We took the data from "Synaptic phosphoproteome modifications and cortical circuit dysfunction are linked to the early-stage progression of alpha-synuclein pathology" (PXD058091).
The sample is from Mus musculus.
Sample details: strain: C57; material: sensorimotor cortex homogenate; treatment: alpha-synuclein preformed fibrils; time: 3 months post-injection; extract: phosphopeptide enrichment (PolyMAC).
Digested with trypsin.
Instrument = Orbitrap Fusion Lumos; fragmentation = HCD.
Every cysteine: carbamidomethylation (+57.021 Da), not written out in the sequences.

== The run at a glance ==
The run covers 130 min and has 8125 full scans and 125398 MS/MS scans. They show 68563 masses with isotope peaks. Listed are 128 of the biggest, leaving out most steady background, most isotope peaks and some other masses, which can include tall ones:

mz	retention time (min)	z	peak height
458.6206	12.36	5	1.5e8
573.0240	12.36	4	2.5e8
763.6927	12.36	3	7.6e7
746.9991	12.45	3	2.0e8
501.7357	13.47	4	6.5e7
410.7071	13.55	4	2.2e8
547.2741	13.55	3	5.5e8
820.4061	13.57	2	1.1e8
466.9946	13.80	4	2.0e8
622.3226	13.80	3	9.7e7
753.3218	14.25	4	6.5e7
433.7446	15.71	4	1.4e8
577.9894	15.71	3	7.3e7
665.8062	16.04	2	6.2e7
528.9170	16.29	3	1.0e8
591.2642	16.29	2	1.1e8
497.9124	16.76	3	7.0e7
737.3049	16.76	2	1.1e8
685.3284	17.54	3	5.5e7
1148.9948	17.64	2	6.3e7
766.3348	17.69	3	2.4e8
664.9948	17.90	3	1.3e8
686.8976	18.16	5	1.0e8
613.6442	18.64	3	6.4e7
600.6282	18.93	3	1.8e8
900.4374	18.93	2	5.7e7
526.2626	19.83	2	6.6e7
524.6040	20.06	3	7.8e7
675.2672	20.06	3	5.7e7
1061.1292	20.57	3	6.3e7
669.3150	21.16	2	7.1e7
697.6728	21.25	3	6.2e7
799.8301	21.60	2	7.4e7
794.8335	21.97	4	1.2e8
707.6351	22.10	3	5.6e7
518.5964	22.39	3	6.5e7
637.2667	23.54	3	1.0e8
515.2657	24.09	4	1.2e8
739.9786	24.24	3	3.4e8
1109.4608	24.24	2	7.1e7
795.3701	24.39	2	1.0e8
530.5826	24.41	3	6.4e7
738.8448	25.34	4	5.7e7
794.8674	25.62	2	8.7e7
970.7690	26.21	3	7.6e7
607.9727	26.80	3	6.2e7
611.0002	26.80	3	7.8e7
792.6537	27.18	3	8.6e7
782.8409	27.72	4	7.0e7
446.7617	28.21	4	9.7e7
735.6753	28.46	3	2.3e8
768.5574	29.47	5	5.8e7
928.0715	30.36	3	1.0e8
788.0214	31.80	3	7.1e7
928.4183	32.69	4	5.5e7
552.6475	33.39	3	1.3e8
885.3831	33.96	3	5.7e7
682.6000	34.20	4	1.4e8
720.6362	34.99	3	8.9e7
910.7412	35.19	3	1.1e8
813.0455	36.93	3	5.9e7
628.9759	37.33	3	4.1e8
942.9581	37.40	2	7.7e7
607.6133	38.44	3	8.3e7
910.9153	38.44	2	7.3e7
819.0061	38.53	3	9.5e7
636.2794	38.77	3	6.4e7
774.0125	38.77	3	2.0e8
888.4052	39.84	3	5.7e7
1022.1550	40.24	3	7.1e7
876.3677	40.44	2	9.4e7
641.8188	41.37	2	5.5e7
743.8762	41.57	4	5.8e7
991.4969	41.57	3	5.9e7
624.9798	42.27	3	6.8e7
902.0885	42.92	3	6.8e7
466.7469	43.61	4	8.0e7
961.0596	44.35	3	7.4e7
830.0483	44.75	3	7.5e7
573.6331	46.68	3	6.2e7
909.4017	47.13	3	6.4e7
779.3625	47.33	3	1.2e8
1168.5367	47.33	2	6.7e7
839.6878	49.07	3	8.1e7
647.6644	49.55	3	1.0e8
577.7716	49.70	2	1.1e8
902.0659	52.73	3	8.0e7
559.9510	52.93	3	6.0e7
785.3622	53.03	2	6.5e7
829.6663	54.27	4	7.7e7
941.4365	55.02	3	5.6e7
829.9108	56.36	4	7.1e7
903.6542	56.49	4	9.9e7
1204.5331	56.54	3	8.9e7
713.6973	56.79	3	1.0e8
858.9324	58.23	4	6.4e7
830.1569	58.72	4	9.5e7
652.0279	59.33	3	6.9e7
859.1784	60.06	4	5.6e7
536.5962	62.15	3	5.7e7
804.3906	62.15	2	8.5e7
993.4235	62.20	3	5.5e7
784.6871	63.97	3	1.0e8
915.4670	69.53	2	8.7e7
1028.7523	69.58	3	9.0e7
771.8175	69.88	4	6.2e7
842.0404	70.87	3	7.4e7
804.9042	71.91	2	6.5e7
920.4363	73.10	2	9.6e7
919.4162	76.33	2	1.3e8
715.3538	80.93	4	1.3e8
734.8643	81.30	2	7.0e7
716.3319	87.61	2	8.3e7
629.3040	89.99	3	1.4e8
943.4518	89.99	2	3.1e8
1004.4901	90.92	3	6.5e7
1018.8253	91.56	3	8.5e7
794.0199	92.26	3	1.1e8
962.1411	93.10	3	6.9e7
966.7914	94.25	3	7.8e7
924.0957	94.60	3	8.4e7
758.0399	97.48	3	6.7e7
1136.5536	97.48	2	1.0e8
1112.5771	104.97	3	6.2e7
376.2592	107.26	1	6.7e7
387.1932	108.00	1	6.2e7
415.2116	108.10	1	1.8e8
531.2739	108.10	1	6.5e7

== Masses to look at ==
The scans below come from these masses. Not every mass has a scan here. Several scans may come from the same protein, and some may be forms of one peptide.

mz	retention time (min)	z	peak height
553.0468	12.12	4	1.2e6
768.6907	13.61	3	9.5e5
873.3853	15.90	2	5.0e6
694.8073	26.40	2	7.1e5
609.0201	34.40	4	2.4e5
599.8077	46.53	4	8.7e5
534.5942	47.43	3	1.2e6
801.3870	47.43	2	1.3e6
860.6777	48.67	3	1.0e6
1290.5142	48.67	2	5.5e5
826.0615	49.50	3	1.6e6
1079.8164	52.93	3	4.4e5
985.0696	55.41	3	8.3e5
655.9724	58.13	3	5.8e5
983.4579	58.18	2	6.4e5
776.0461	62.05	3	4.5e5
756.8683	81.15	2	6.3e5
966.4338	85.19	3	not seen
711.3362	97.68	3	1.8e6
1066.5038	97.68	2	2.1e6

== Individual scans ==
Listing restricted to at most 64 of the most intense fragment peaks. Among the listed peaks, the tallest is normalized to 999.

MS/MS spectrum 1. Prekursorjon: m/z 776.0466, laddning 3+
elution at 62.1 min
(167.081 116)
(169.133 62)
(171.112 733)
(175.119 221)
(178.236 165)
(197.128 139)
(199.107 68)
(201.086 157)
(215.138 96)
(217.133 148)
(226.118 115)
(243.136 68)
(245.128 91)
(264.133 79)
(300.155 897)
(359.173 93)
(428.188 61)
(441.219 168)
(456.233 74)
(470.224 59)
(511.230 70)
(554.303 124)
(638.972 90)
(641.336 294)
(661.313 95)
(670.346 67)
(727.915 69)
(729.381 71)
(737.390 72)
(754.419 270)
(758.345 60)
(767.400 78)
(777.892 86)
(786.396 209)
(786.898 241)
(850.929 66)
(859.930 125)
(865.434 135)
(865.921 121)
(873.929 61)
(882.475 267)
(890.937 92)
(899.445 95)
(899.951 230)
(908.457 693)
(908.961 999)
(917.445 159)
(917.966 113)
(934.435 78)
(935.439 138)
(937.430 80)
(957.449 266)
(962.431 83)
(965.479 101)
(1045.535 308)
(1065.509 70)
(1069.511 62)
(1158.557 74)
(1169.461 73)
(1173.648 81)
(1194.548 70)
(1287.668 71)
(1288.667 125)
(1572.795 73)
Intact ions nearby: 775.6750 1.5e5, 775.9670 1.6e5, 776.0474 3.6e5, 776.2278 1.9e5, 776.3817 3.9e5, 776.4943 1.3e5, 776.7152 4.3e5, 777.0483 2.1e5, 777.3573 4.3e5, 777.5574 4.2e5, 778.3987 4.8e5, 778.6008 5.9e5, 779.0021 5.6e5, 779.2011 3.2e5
First choice: VAEIPFNS[+79.9663]TNKYQLSIHER (moderate) or VAEIPFNST[+79.9663]NKYQLSIHER (very low)
The site of the modification is ambiguous.
Protein: Sodium/potassium-transporting ATPase subunit alpha-2 (Atp1a2, Q6PIE5)
Matched peaks, assuming the first:
m/z 175.12: y1+
m/z 441.22: y3+
m/z 554.30: y4+
m/z 641.34: y5+
m/z 754.42: y6+
m/z 882.48: y7+
m/z 1045.54: y8+
m/z 1287.67: y10+
m/z 957.45: y15++
m/z 171.11: b2+
m/z 300.16: b3+
m/z 737.39: y6-NH3+
m/z 729.38: y12-H3PO4++
m/z 786.40: y13-H3PO4++
m/z 859.93: y14-H3PO4++
m/z 908.46: y15-H3PO4++
m/z 1069.51: y17-H2O++
m/z 201.09: internal AE
m/z 215.14: internal EI-CO
m/z 217.13: internal PF-CO
m/z 243.14: internal EI
m/z 245.13: internal PF
m/z 359.17: internal PFN
m/z 786.90: y13-H3PO4++ M+1
m/z 908.96: y15-H3PO4++ M+1

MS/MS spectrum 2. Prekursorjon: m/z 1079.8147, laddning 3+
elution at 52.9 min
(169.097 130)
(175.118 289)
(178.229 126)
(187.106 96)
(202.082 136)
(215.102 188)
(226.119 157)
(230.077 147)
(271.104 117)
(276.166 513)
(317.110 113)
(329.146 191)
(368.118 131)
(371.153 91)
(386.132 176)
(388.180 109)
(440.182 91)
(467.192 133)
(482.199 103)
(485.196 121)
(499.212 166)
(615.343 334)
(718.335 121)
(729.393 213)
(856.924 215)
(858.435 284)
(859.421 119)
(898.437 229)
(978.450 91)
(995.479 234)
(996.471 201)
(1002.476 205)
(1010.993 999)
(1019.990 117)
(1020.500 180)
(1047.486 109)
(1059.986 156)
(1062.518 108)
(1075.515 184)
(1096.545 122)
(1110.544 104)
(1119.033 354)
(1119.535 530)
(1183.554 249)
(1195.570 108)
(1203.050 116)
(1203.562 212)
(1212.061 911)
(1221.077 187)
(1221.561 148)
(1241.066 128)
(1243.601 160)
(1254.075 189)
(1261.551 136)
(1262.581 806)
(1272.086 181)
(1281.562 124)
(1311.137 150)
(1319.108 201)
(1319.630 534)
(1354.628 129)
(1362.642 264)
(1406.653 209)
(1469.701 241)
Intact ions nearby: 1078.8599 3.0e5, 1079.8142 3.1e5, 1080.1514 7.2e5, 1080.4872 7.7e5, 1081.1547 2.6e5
First choice: VDNSSLTGESEPQTRS[+79.9663]PEFTHENPLETR (moderate) or VDNSSLTGESEPQT[+79.9663]RSPEFTHENPLETR (very low)
The site of the modification is ambiguous.
Protein: Sodium/potassium-transporting ATPase subunit alpha-2 (Atp1a2, Q6PIE5)
Matched peaks, assuming the first:
m/z 175.12: y1+
m/z 276.17: y2+
m/z 615.34: y5+
m/z 729.39: y6+
m/z 858.44: y7+
m/z 995.48: y8+
m/z 1096.55: y9+
m/z 1243.60: y10+
m/z 1469.70: y12+
m/z 1059.99: y17++
m/z 215.10: b2+
m/z 329.15: b3+
m/z 388.18: y3-NH3+
m/z 978.45: y8-NH3+
m/z 1354.63: y11-H2O+
m/z 898.44: y15-H3PO4++
m/z 1010.99: y17-H3PO4++
m/z 1075.52: y18-H3PO4++
m/z 1119.03: y19-H3PO4++
m/z 1183.55: y20-H3PO4++
m/z 1212.06: y21-H3PO4++
m/z 1262.58: y22-H3PO4++
m/z 1319.11: y23-H3PO4++
m/z 1362.64: y24-H3PO4++
m/z 485.20: b5-H2O+
m/z 187.11: a2+
m/z 202.08: internal NS
m/z 226.12: internal PQ
m/z 230.08: internal DN
m/z 317.11: internal DNS
m/z 482.20: internal THEN
m/z 1119.54: y19-H3PO4++ M+1

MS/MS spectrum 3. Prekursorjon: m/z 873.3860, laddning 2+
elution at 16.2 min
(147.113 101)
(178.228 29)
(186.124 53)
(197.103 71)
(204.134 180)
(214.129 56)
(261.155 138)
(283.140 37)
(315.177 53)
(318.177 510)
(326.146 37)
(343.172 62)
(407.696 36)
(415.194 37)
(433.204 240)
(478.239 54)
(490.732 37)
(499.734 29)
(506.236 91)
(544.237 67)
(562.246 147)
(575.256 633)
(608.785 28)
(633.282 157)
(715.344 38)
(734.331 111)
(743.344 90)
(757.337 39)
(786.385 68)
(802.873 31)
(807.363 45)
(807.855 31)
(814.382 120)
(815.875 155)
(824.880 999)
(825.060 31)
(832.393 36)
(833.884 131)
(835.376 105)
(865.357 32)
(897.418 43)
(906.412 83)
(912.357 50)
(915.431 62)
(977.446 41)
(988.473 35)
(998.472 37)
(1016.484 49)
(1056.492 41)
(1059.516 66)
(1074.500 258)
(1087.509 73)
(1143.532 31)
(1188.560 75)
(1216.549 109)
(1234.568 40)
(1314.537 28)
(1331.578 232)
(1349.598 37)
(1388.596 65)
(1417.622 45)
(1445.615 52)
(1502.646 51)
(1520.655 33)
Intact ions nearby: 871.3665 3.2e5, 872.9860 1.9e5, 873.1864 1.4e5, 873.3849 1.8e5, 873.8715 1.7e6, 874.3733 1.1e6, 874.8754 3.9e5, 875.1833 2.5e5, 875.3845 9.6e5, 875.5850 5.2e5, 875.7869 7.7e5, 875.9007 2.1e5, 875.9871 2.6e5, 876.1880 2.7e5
First choice: GREYS[+79.9663]PAATTAENGGGK (high)
Protein: Sodium/potassium-transporting ATPase subunit alpha-2 (Atp1a2, Q6PIE5)
Matched peaks:
m/z 147.11: y1+
m/z 204.13: y2+
m/z 261.16: y3+
m/z 318.18: y4+
m/z 214.13: b2+
m/z 343.17: b3+
m/z 506.24: b4+
m/z 912.36: b8+
m/z 1314.54: b12+
m/z 186.12: y2-H2O+
m/z 415.19: y5-NH3+
m/z 544.24: y6-NH3+
m/z 1056.49: y12-NH3+
m/z 197.10: b2-NH3+
m/z 326.15: b3-NH3+
m/z 575.26: b5-H3PO4+
m/z 743.34: b7-H3PO4+
m/z 814.38: b8-H3PO4+
m/z 407.70: b8-H3PO4++
m/z 915.43: b9-H3PO4+
m/z 1016.48: b10-H3PO4+
m/z 1087.51: b11-H3PO4+
m/z 1216.55: b12-H3PO4+
m/z 608.79: b12-H3PO4++
m/z 315.18: a3+
m/z 478.24: a4+

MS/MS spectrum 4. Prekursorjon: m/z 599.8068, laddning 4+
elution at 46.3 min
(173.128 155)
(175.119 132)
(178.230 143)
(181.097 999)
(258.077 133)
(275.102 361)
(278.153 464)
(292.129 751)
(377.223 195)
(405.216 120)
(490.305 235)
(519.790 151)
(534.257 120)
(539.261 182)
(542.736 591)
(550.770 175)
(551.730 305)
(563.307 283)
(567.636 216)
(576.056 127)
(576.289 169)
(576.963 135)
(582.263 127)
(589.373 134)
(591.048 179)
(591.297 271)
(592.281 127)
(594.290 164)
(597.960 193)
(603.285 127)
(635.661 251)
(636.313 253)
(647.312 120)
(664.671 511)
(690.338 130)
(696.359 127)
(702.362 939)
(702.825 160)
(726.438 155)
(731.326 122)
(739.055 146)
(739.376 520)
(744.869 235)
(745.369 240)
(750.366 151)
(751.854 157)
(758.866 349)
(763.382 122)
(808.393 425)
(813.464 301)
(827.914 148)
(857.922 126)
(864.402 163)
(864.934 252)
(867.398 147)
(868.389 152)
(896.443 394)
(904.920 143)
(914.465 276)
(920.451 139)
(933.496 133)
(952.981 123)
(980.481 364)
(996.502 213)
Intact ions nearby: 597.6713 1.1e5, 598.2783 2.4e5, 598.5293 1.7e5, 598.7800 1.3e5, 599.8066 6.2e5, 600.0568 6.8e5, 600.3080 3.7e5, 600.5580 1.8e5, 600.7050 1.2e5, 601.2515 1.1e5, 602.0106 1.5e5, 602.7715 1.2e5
First choice: YQLSIHEREDSPQSHVLVMK (very high)
Protein: Sodium/potassium-transporting ATPase subunit alpha-2 (Atp1a2, Q6PIE5)
Matched peaks:
m/z 278.15: y2+
m/z 377.22: y3+
m/z 490.31: y4+
m/z 589.37: y5+
m/z 726.44: y6+
m/z 813.46: y7+
m/z 519.79: y9++
m/z 563.31: y10++
m/z 763.38: y13++
m/z 827.91: y14++
m/z 896.44: y15++
m/z 597.96: y15+++
m/z 952.98: y16++
m/z 635.66: y16+++
m/z 996.50: y17++
m/z 664.67: y17+++
m/z 702.36: y18+++
m/z 292.13: b2+
m/z 405.22: b3+
m/z 636.31: b10++
m/z 603.29: b15+++
m/z 275.10: b2-NH3+

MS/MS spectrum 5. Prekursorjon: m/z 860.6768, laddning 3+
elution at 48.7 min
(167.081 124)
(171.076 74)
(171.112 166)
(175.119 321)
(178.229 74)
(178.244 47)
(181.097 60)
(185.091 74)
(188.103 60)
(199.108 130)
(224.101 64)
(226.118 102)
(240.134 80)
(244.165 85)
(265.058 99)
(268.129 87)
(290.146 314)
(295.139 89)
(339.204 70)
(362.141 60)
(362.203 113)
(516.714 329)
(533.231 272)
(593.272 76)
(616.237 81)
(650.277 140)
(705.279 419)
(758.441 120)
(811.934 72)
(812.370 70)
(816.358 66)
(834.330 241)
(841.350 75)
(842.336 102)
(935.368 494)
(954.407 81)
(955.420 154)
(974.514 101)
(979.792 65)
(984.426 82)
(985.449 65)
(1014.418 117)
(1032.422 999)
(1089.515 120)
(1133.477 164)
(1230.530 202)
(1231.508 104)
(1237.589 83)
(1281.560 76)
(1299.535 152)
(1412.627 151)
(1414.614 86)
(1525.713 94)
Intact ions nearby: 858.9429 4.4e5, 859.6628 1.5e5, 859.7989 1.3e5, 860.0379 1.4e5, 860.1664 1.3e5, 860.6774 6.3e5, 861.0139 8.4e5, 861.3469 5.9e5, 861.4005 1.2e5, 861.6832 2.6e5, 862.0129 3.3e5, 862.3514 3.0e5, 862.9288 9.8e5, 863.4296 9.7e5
First choice: QSYGES[+79.9663]PQLLS[+79.9663]PTPTEGDQDDR (high) or QS[+79.9663]YGESPQLLS[+79.9663]PTPTEGDQDDR (very low)
The site of the modification is ambiguous.
Protein: Isoform 4 of Actin-binding LIM protein 2 (Ablim2, Q8BL65-4) (or a close relative)
Matched peaks, assuming the first:
m/z 175.12: y1+
m/z 290.15: y2+
m/z 533.23: y4+
m/z 705.28: y6+
m/z 834.33: y7+
m/z 935.37: y8+
m/z 1032.42: y9+
m/z 516.71: y9++
m/z 1133.48: y10+
m/z 1230.53: y11+
m/z 1014.42: y9-H2O+
m/z 1299.54: y12-H3PO4+
m/z 650.28: y12-H3PO4++
m/z 1412.63: y13-H3PO4+
m/z 1525.71: y14-H3PO4+
m/z 188.10: a2+
m/z 171.11: internal PT-CO
m/z 181.10: internal PT-H2O
m/z 199.11: internal PT
m/z 226.12: internal PQ
m/z 265.06: internal S[+79.9663]P
m/z 339.20: internal PQL

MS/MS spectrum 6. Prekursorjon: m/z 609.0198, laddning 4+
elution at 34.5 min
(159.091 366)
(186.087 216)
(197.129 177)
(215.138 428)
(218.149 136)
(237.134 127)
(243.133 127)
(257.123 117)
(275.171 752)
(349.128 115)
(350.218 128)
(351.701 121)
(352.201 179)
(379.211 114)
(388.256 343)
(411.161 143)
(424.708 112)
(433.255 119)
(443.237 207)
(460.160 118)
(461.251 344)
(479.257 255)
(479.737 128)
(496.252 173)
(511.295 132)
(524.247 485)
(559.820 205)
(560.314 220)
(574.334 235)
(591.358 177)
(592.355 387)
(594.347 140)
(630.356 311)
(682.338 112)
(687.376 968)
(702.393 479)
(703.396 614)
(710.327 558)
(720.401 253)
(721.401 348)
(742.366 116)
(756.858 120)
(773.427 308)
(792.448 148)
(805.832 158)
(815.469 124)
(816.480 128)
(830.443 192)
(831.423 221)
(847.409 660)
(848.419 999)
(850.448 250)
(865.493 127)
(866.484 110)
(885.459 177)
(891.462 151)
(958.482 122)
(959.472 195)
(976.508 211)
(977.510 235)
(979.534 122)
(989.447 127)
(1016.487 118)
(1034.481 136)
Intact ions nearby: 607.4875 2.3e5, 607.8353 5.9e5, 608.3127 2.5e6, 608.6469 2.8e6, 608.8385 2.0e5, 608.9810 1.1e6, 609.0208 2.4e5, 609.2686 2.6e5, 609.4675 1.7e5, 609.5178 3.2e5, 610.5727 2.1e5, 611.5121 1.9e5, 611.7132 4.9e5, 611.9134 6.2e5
First choice: HGTDLWIDSM[+15.9949]NSAPSHS[+79.9663]PEKK (moderate) or HGTDLWIDSM[+15.9949]NSAPS[+79.9663]HSPEKK (very low)
The site of the modification is ambiguous.
Protein: ADP-ribosylation factor GTPase-activating protein 2 (Arfgap2, Q99K28)
Matched peaks, assuming the first:
m/z 989.45: y8+
m/z 805.83: y14++
m/z 411.16: b4+
m/z 524.25: b5+
m/z 710.33: b6+
m/z 891.46: y8-H3PO4+
m/z 496.25: a5+
m/z 159.09: immonium W
Probable second peptide in the scan: EIVHIQAGQCGNQIGAK (3+, m/z 608.31): y2+ 218.15, b2+ 243.13, y3+ 275.17, y4+ 388.26, y6+ 630.36, y7+ 687.38, b6+ 720.40, y8+ 847.41

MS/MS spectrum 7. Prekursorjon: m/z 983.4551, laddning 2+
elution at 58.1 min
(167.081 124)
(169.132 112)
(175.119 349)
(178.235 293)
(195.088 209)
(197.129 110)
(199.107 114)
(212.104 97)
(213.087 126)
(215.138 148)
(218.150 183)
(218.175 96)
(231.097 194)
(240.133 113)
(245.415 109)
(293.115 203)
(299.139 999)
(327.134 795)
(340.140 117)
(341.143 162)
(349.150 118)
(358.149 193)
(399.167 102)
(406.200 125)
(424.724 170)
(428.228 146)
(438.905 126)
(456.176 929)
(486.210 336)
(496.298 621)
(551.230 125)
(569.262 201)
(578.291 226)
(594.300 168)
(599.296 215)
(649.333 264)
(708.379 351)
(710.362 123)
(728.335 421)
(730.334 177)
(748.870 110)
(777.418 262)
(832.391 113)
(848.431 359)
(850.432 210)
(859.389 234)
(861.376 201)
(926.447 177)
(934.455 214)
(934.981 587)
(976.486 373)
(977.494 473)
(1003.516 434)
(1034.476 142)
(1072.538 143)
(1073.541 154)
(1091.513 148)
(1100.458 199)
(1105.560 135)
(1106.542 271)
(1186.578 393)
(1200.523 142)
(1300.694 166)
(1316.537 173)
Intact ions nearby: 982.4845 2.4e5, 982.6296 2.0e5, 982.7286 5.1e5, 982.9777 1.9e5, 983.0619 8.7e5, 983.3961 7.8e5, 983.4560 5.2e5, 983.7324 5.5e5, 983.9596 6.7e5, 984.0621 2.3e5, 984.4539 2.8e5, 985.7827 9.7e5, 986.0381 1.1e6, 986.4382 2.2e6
First choice: YYEILNS[+79.9663]PEKACSLAK (very high)
Protein: 14-3-3 protein zeta/delta (Ywhaz, P63101) (or a close relative)
Matched peaks:
m/z 218.15: y2+
m/z 578.29: y5+
m/z 649.33: y6+
m/z 777.42: y7+
m/z 1003.52: y9+
m/z 327.13: b2+
m/z 456.18: b3+
m/z 569.26: b4+
m/z 1072.54: y10-H3PO4+
m/z 1186.58: y11-H3PO4+
m/z 1091.51: b9-H3PO4+
m/z 299.14: a2+
m/z 934.46: p-H3PO4++
m/z 1073.54: y10-H3PO4+ M+1

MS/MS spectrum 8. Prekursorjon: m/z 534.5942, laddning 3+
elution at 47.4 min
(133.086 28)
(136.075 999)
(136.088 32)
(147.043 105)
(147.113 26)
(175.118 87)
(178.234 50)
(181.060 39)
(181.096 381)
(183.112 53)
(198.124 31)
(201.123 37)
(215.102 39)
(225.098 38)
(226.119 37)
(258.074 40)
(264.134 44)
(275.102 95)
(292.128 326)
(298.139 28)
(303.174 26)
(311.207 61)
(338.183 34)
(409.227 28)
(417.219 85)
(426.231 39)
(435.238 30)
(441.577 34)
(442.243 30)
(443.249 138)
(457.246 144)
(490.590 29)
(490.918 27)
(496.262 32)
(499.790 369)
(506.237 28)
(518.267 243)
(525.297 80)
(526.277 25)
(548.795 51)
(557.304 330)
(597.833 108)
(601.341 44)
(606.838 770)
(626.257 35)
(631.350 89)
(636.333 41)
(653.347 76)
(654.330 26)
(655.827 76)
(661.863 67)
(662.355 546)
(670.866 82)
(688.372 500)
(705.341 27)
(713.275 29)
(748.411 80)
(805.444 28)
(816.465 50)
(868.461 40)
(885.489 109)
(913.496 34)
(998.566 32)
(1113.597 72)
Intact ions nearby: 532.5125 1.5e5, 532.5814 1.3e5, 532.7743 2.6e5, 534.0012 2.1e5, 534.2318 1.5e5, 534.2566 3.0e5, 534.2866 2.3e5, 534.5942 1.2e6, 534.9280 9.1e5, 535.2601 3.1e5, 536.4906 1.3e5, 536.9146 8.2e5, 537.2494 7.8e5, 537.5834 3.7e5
First choice: YQVDLS[+79.9663]KGLTNQR (very high)
Protein: Sodium/potassium-transporting ATPase subunit alpha-2 (Atp1a2, Q6PIE5)
Matched peaks:
m/z 175.12: y1+
m/z 303.17: y2+
m/z 417.22: y3+
m/z 518.27: y4+
m/z 631.35: y5+
m/z 688.37: y6+
m/z 816.47: y7+
m/z 655.83: y11++
m/z 292.13: b2+
m/z 885.49: y8-H3PO4+
m/z 443.25: y8-H3PO4++
m/z 998.57: y9-H3PO4+
m/z 499.79: y9-H3PO4++
m/z 1113.60: y10-H3PO4+
m/z 557.30: y10-H3PO4++
m/z 606.84: y11-H3PO4++
m/z 670.87: y12-H3PO4++
m/z 275.10: b2-NH3+
m/z 264.13: a2+
m/z 215.10: internal VD
m/z 136.08: immonium Y

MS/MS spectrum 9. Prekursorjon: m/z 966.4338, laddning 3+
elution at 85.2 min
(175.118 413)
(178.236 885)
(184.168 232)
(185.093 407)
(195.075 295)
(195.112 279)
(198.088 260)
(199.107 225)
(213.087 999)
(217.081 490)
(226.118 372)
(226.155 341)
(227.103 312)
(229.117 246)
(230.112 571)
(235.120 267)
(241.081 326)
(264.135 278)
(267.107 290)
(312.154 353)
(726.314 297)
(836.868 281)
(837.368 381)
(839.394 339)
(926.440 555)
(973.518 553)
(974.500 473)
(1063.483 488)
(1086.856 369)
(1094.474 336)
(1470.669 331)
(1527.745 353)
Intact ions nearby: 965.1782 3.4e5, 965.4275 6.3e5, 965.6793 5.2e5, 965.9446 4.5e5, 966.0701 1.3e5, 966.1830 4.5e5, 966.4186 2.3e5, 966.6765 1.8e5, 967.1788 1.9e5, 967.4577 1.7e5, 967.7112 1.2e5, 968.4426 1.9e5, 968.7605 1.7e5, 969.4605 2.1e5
First choice: not identified

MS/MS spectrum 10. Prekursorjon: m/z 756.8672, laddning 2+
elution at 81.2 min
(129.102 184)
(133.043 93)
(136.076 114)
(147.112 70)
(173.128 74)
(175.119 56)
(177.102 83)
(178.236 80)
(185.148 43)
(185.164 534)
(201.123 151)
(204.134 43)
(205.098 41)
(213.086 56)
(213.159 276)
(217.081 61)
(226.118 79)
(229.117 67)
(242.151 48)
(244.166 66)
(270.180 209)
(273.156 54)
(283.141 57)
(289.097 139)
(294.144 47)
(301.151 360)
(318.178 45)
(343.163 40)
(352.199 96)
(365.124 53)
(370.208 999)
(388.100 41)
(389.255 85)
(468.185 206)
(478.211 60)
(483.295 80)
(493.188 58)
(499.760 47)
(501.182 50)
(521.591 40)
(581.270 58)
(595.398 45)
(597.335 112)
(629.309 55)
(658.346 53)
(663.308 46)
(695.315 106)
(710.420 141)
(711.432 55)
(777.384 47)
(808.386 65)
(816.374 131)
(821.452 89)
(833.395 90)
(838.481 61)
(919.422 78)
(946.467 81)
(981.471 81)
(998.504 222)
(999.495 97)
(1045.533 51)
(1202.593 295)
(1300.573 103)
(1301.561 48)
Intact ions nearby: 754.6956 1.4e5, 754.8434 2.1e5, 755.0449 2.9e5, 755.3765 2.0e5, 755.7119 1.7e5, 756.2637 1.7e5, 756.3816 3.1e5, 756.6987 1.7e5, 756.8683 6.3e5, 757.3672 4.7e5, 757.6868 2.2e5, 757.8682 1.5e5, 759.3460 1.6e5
First choice: VLGFCQLNLPS[+79.9663]GK (very high)
Protein: Sodium/potassium-transporting ATPase subunit alpha-2 (Atp1a2, Q6PIE5)
Matched peaks:
m/z 147.11: y1+
m/z 204.13: y2+
m/z 468.19: y4+
m/z 581.27: y5+
m/z 695.32: y6+
m/z 1300.57: y11+
m/z 213.16: b2+
m/z 270.18: b3+
m/z 129.10: y1-H2O+
m/z 273.16: y3-H3PO4+
m/z 370.21: y4-H3PO4+
m/z 483.30: y5-H3PO4+
m/z 597.34: y6-H3PO4+
m/z 710.42: y7-H3PO4+
m/z 838.48: y8-H3PO4+
m/z 919.42: y8-NH3+
m/z 998.50: y9-H3PO4+
m/z 499.76: y9-H3PO4++
m/z 1202.59: y11-H3PO4+
m/z 658.35: y12-H3PO4++
m/z 185.16: a2+
m/z 177.10: internal GF-CO
m/z 205.10: internal GF
m/z 242.15: internal QL
m/z 289.10: internal CQ
m/z 318.18: internal LGF
m/z 365.12: internal GFC
m/z 478.21: internal LGFC
m/z 493.19: internal GFCQ
m/z 133.04: immonium C(cam)

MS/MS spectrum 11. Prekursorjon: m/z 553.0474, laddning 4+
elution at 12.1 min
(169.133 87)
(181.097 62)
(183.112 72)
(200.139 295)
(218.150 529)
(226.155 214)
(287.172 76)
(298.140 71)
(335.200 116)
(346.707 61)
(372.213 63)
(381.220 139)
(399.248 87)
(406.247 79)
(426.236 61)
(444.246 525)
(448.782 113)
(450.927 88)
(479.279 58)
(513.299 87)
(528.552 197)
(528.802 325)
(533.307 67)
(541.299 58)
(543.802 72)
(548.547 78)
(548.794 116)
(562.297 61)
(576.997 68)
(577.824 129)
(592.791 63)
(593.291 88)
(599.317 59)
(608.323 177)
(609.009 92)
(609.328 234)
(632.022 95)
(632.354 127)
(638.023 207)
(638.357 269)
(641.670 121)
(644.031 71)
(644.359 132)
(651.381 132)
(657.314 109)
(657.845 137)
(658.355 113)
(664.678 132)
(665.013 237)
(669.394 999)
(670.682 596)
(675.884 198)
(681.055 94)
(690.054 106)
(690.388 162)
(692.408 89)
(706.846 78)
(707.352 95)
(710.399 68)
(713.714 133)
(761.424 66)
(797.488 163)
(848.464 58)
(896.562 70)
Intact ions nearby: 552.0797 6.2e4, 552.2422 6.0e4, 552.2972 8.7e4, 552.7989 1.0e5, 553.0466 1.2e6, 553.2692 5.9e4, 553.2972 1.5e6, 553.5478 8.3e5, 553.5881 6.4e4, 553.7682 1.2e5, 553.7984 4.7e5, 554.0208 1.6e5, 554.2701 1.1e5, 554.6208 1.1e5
First choice: AKSPM[+15.9949]PKSPDEEVKPKPEAK (moderate)
Matched peaks:
m/z 218.15: y2+
m/z 444.25: y4+
m/z 669.39: y6+
m/z 335.20: y6++
m/z 797.49: y7+
m/z 399.25: y7++
m/z 896.56: y8+
m/z 448.78: y8++
m/z 513.30: y9++
m/z 577.82: y10++
m/z 609.33: y16+++
m/z 641.67: y17+++
m/z 670.68: y18+++
m/z 200.14: b2+
m/z 287.17: b3+
m/z 592.79: b11++
m/z 657.31: b12++
m/z 706.85: b13++
m/z 664.68: b18+++
m/z 426.24: y4-H2O+
m/z 651.38: y6-H2O+
m/z 183.11: b2-NH3+
m/z 692.41: b7-CH4SO+
m/z 548.55: p-H2O++++
m/z 548.79: p-NH3++++
m/z 226.16: internal PK
m/z 298.14: internal PEA
m/z 593.29: b11++ M+1
m/z 665.01: b18+++ M+1
m/z 707.35: b13++ M+1

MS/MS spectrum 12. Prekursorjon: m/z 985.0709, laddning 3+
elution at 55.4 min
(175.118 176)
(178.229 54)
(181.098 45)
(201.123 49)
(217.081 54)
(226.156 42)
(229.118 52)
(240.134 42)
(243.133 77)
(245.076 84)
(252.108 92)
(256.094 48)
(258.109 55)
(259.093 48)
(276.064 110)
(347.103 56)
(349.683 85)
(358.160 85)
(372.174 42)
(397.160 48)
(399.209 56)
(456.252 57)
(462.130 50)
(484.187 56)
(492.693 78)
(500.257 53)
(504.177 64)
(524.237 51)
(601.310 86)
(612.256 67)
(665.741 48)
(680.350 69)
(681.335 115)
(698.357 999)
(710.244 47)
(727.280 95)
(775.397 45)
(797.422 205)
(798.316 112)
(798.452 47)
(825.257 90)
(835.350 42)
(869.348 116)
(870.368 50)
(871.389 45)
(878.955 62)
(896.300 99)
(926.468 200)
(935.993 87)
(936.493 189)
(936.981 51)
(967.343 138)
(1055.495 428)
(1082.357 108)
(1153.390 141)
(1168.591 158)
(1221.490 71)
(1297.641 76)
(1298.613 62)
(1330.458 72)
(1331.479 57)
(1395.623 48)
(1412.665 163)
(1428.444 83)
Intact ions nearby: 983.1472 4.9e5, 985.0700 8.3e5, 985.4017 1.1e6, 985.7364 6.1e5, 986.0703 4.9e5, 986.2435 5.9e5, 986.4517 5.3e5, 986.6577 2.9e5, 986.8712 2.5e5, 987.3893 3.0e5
First choice: HNYS[+79.9663]QDAADACDIDEIEEVPTTSHR (very high)
Protein: Neuropilin and tolloid-like protein 1 (Neto1, Q8R4I7)
Matched peaks:
m/z 175.12: y1+
m/z 399.21: y3+
m/z 500.26: y4+
m/z 601.31: y5+
m/z 698.36: y6+
m/z 349.68: y6++
m/z 797.42: y7+
m/z 926.47: y8+
m/z 1055.50: y9+
m/z 1168.59: y10+
m/z 1297.64: y11+
m/z 1412.67: y12+
m/z 252.11: b2+
m/z 825.26: b6+
m/z 896.30: b7+
m/z 967.34: b8+
m/z 1082.36: b9+
m/z 1153.39: b10+
m/z 1428.44: b12+
m/z 680.35: y6-H2O+
m/z 681.34: y6-NH3+
m/z 1395.62: y12-NH3+
m/z 397.16: b3-H2O+
m/z 484.19: b4-H3PO4+
m/z 612.26: b5-H3PO4+
m/z 347.10: b5-NH3++
m/z 727.28: b6-H3PO4+
m/z 798.32: b7-H3PO4+
m/z 869.35: b8-H3PO4+
m/z 492.69: b9-H3PO4++
m/z 1330.46: b12-H3PO4+
m/z 665.74: b12-H3PO4++
m/z 201.12: internal DI-CO
m/z 217.08: internal DE-CO
m/z 229.12: internal DI
m/z 243.13: internal EI
m/z 245.08: internal DE
m/z 258.11: internal DAA
m/z 259.09: internal EE
m/z 276.06: internal CD
m/z 358.16: internal IDE
m/z 372.17: internal EIE
m/z 462.13: internal DACD
m/z 504.18: internal CDID

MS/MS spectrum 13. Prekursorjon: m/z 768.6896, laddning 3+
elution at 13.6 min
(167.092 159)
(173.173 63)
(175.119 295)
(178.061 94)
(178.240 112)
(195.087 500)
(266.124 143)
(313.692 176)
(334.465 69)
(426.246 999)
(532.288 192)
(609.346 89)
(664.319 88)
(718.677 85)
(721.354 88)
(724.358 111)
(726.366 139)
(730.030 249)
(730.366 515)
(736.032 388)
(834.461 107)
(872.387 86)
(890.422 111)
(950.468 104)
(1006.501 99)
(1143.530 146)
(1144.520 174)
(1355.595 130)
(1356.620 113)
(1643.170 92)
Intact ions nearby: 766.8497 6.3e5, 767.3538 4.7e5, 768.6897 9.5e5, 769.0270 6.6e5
First choice: GHAGGQRPEPSS[+79.9663]PDGPAPPTRR (moderate) or GHAGGQRPEPS[+79.9663]SPDGPAPPTRR (very low)
The site of the modification is ambiguous.
Protein: GTP-binding protein REM 2 (Rem2, Q8VEL9)
Matched peaks, assuming the first:
m/z 175.12: y1+
m/z 313.69: y5++
m/z 426.25: y8++
m/z 532.29: y10++
m/z 195.09: b2+
m/z 266.12: b3+
m/z 664.32: b7+
m/z 890.42: b9+
m/z 609.35: y5-NH3+
m/z 834.46: y8-NH3+
m/z 1006.50: y20-H3PO4++
m/z 1143.53: b12-H3PO4+
m/z 1355.60: b14-H3PO4+
m/z 167.09: a2+
m/z 736.03: p-H3PO4+++

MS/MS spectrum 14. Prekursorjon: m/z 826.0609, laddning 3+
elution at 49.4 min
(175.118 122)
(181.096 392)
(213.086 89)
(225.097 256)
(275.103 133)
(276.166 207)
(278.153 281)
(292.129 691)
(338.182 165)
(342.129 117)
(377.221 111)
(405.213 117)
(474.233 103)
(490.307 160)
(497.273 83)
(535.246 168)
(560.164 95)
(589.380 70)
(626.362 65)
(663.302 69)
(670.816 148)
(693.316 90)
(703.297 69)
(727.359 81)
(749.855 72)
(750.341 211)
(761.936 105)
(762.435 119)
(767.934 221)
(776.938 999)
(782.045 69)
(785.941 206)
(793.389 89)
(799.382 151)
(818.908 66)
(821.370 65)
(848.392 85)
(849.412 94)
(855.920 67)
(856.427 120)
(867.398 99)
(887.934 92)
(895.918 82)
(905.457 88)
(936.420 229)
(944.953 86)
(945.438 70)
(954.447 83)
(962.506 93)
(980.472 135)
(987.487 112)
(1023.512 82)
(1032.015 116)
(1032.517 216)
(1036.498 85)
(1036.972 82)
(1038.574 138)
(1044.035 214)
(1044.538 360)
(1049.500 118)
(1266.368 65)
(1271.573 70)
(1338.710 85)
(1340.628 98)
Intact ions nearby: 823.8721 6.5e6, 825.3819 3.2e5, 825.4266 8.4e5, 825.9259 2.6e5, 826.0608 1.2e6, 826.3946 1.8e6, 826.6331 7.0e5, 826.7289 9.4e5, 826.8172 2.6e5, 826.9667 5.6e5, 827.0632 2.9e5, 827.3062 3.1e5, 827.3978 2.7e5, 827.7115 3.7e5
Against scan 4, this peptide measures about 79.96 Da heavier. Recurring here: that scan's b2+, b3+, y2+, y3+ and y4+. Shifted by that mass, divided by the ion's charge: that scan's y15++ to 936.42.
First choice: YQLSIHEREDS[+79.9663]PQSHVLVMK (high)
Protein: Sodium/potassium-transporting ATPase subunit alpha-2 (Atp1a2, Q6PIE5)
Matched peaks:
m/z 278.15: y2+
m/z 377.22: y3+
m/z 490.31: y4+
m/z 1038.57: y9+
m/z 936.42: y15++
m/z 292.13: b2+
m/z 405.21: b3+
m/z 818.91: y14-H3PO4++
m/z 987.49: y17-H3PO4++
m/z 1044.04: y18-H3PO4++
m/z 275.10: b2-NH3+
m/z 474.23: b4-H2O+
m/z 1340.63: b11-H3PO4+
m/z 670.82: b11-H3PO4++
m/z 944.95: b16-H3PO4++
m/z 338.18: internal SIH
m/z 1044.54: y18-H3PO4++ M+1

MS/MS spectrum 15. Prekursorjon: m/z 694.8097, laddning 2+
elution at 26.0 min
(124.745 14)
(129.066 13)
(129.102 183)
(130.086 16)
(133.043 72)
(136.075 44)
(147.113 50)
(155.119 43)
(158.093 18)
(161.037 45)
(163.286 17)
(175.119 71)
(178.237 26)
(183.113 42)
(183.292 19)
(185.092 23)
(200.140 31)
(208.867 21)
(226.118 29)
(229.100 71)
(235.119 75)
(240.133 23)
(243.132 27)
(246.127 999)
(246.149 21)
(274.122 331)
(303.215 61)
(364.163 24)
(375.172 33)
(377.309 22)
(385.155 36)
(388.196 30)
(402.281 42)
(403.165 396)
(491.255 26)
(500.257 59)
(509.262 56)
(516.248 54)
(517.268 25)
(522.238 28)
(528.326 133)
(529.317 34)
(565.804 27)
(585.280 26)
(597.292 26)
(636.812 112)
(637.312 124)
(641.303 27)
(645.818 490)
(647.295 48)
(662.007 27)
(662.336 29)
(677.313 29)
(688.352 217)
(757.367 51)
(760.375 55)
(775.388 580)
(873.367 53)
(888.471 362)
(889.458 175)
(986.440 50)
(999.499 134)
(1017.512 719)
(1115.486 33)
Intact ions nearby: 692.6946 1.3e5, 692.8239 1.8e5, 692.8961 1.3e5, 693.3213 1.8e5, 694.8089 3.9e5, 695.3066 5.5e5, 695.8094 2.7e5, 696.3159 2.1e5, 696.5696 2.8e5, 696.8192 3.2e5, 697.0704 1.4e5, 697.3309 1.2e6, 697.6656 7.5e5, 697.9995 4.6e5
First choice: CIELSCGS[+79.9663]VRK (very high)
Protein: Sodium/potassium-transporting ATPase subunit alpha-2 (Atp1a2, Q6PIE5)
Matched peaks:
m/z 147.11: y1+
m/z 303.22: y2+
m/z 402.28: y3+
m/z 873.37: y7+
m/z 986.44: y8+
m/z 1115.49: y9+
m/z 274.12: b2+
m/z 403.17: b3+
m/z 516.25: b4+
m/z 129.10: y1-H2O+
m/z 130.09: y1-NH3+
m/z 528.33: y5-H3PO4+
m/z 688.35: y6-H3PO4+
m/z 775.39: y7-H3PO4+
m/z 388.20: y7-H3PO4++
m/z 888.47: y8-H3PO4+
m/z 1017.51: y9-H3PO4+
m/z 509.26: y9-H3PO4++
m/z 565.80: y10-H3PO4++
m/z 385.16: b3-H2O+
m/z 133.04: a1+
m/z 246.13: a2+
m/z 375.17: a3+
m/z 645.82: p-H3PO4++
m/z 243.13: internal IE

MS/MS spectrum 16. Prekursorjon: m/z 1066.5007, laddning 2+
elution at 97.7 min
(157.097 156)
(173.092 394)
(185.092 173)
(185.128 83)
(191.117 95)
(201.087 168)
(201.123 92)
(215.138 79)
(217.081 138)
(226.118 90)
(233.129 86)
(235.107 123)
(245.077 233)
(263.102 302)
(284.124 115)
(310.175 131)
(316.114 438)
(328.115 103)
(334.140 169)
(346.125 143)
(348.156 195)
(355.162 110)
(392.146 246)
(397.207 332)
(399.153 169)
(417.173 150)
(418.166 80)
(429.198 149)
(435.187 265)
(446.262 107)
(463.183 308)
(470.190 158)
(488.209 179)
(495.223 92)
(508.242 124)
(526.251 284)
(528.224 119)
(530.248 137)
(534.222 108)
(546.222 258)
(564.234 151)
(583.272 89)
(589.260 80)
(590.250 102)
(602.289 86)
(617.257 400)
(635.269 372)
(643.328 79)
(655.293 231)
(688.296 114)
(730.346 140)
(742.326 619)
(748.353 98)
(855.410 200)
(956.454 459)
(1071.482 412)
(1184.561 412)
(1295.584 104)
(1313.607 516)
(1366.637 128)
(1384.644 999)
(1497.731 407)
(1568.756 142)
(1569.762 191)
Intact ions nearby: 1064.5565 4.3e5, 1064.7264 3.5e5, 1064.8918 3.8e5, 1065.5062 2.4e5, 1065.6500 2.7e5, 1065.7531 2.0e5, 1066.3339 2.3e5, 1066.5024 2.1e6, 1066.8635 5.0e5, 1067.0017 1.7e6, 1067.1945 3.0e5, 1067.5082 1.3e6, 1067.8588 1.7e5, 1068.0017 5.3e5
First choice: TAFDEAIAELDTLSEESYK (very high)
Protein: 14-3-3 protein zeta/delta (Ywhaz, P63101)
Matched peaks:
m/z 310.18: y2+
m/z 397.21: y3+
m/z 526.25: y4+
m/z 655.29: y5+
m/z 742.33: y6+
m/z 855.41: y7+
m/z 956.45: y8+
m/z 1071.48: y9+
m/z 1184.56: y10+
m/z 1313.61: y11+
m/z 1384.64: y12+
m/z 1497.73: y13+
m/z 1568.76: y14+
m/z 173.09: b2+
m/z 435.19: b4+
m/z 564.23: b5+
m/z 635.27: b6+
m/z 748.35: b7+
m/z 508.24: y4-H2O+
m/z 1295.58: y11-H2O+
m/z 1366.64: y12-H2O+
m/z 417.17: b4-H2O+
m/z 546.22: b5-H2O+
m/z 617.26: b6-H2O+
m/z 730.35: b7-H2O+
m/z 185.13: internal AI
m/z 201.09: internal EA
m/z 201.12: internal LS
m/z 215.14: internal TL
m/z 217.08: internal DT
m/z 235.11: internal FD-CO
m/z 245.08: internal DE
m/z 263.10: internal FD
m/z 316.11: internal DEA
m/z 328.12: internal SEE-H2O
m/z 334.14: internal AFD
m/z 346.13: internal SEE
m/z 392.15: internal FDE
m/z 429.20: internal DEAI
m/z 463.18: internal AFDE
m/z 1569.76: y14+ M+1

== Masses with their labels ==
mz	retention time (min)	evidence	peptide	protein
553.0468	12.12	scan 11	AKSPM[+15.9949]PKSPDEEVKPKPEAK (uncertain)	-
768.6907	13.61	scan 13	GHAGGQRPEPSS[+79.9663]PDGPAPPTRR (site uncertain)	Rem2
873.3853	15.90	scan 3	GREYS[+79.9663]PAATTAENGGGK	Atp1a2
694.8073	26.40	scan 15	CIELSCGS[+79.9663]VRK	Atp1a2
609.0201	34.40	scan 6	HGTDLWIDSM[+15.9949]NSAPSHS[+79.9663]PEKK (site uncertain)	Arfgap2
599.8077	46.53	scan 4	YQLSIHEREDSPQSHVLVMK	Atp1a2
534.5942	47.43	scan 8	YQVDLS[+79.9663]KGLTNQR	Atp1a2
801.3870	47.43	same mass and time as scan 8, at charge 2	YQVDLS[+79.9663]KGLTNQR	Atp1a2
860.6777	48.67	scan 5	QSYGES[+79.9663]PQLLS[+79.9663]PTPTEGDQDDR (site uncertain)	Ablim2 (or a close relative)
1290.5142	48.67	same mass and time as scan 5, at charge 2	QSYGES[+79.9663]PQLLS[+79.9663]PTPTEGDQDDR (site uncertain)	Ablim2 (or a close relative)
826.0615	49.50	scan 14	YQLSIHEREDS[+79.9663]PQSHVLVMK	Atp1a2
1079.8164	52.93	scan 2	VDNSSLTGESEPQTRS[+79.9663]PEFTHENPLETR (site uncertain)	Atp1a2
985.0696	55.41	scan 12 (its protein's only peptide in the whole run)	HNYS[+79.9663]QDAADACDIDEIEEVPTTSHR	Neto1 (rests on one peptide)
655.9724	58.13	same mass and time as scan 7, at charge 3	YYEILNS[+79.9663]PEKACSLAK	Ywhaz (or a close relative)
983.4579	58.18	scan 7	YYEILNS[+79.9663]PEKACSLAK	Ywhaz (or a close relative)
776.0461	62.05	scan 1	VAEIPFNS[+79.9663]TNKYQLSIHER (site uncertain)	Atp1a2
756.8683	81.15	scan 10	VLGFCQLNLPS[+79.9663]GK	Atp1a2
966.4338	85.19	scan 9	not assigned	-
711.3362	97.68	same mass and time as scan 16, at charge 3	TAFDEAIAELDTLSEESYK	Ywhaz
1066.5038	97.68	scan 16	TAFDEAIAELDTLSEESYK	Ywhaz

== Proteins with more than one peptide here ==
- Scans 1, 2, 3, 4, 8, 10, 14 and 15: 7 peptides of Sodium/potassium-transporting ATPase subunit alpha-2 (Atp1a2, Q6PIE5). These scans cover residues 6-22, 53-65, 211-238, 457-467, 475-505 and 549-561 of its 1020 residues.
- Scans 7 and 16: 2 peptides of 14-3-3 protein zeta/delta (Ywhaz, P63101). These scans cover residues 178-212 of its 245 residues. 1 of the peptides could also come from a close relative.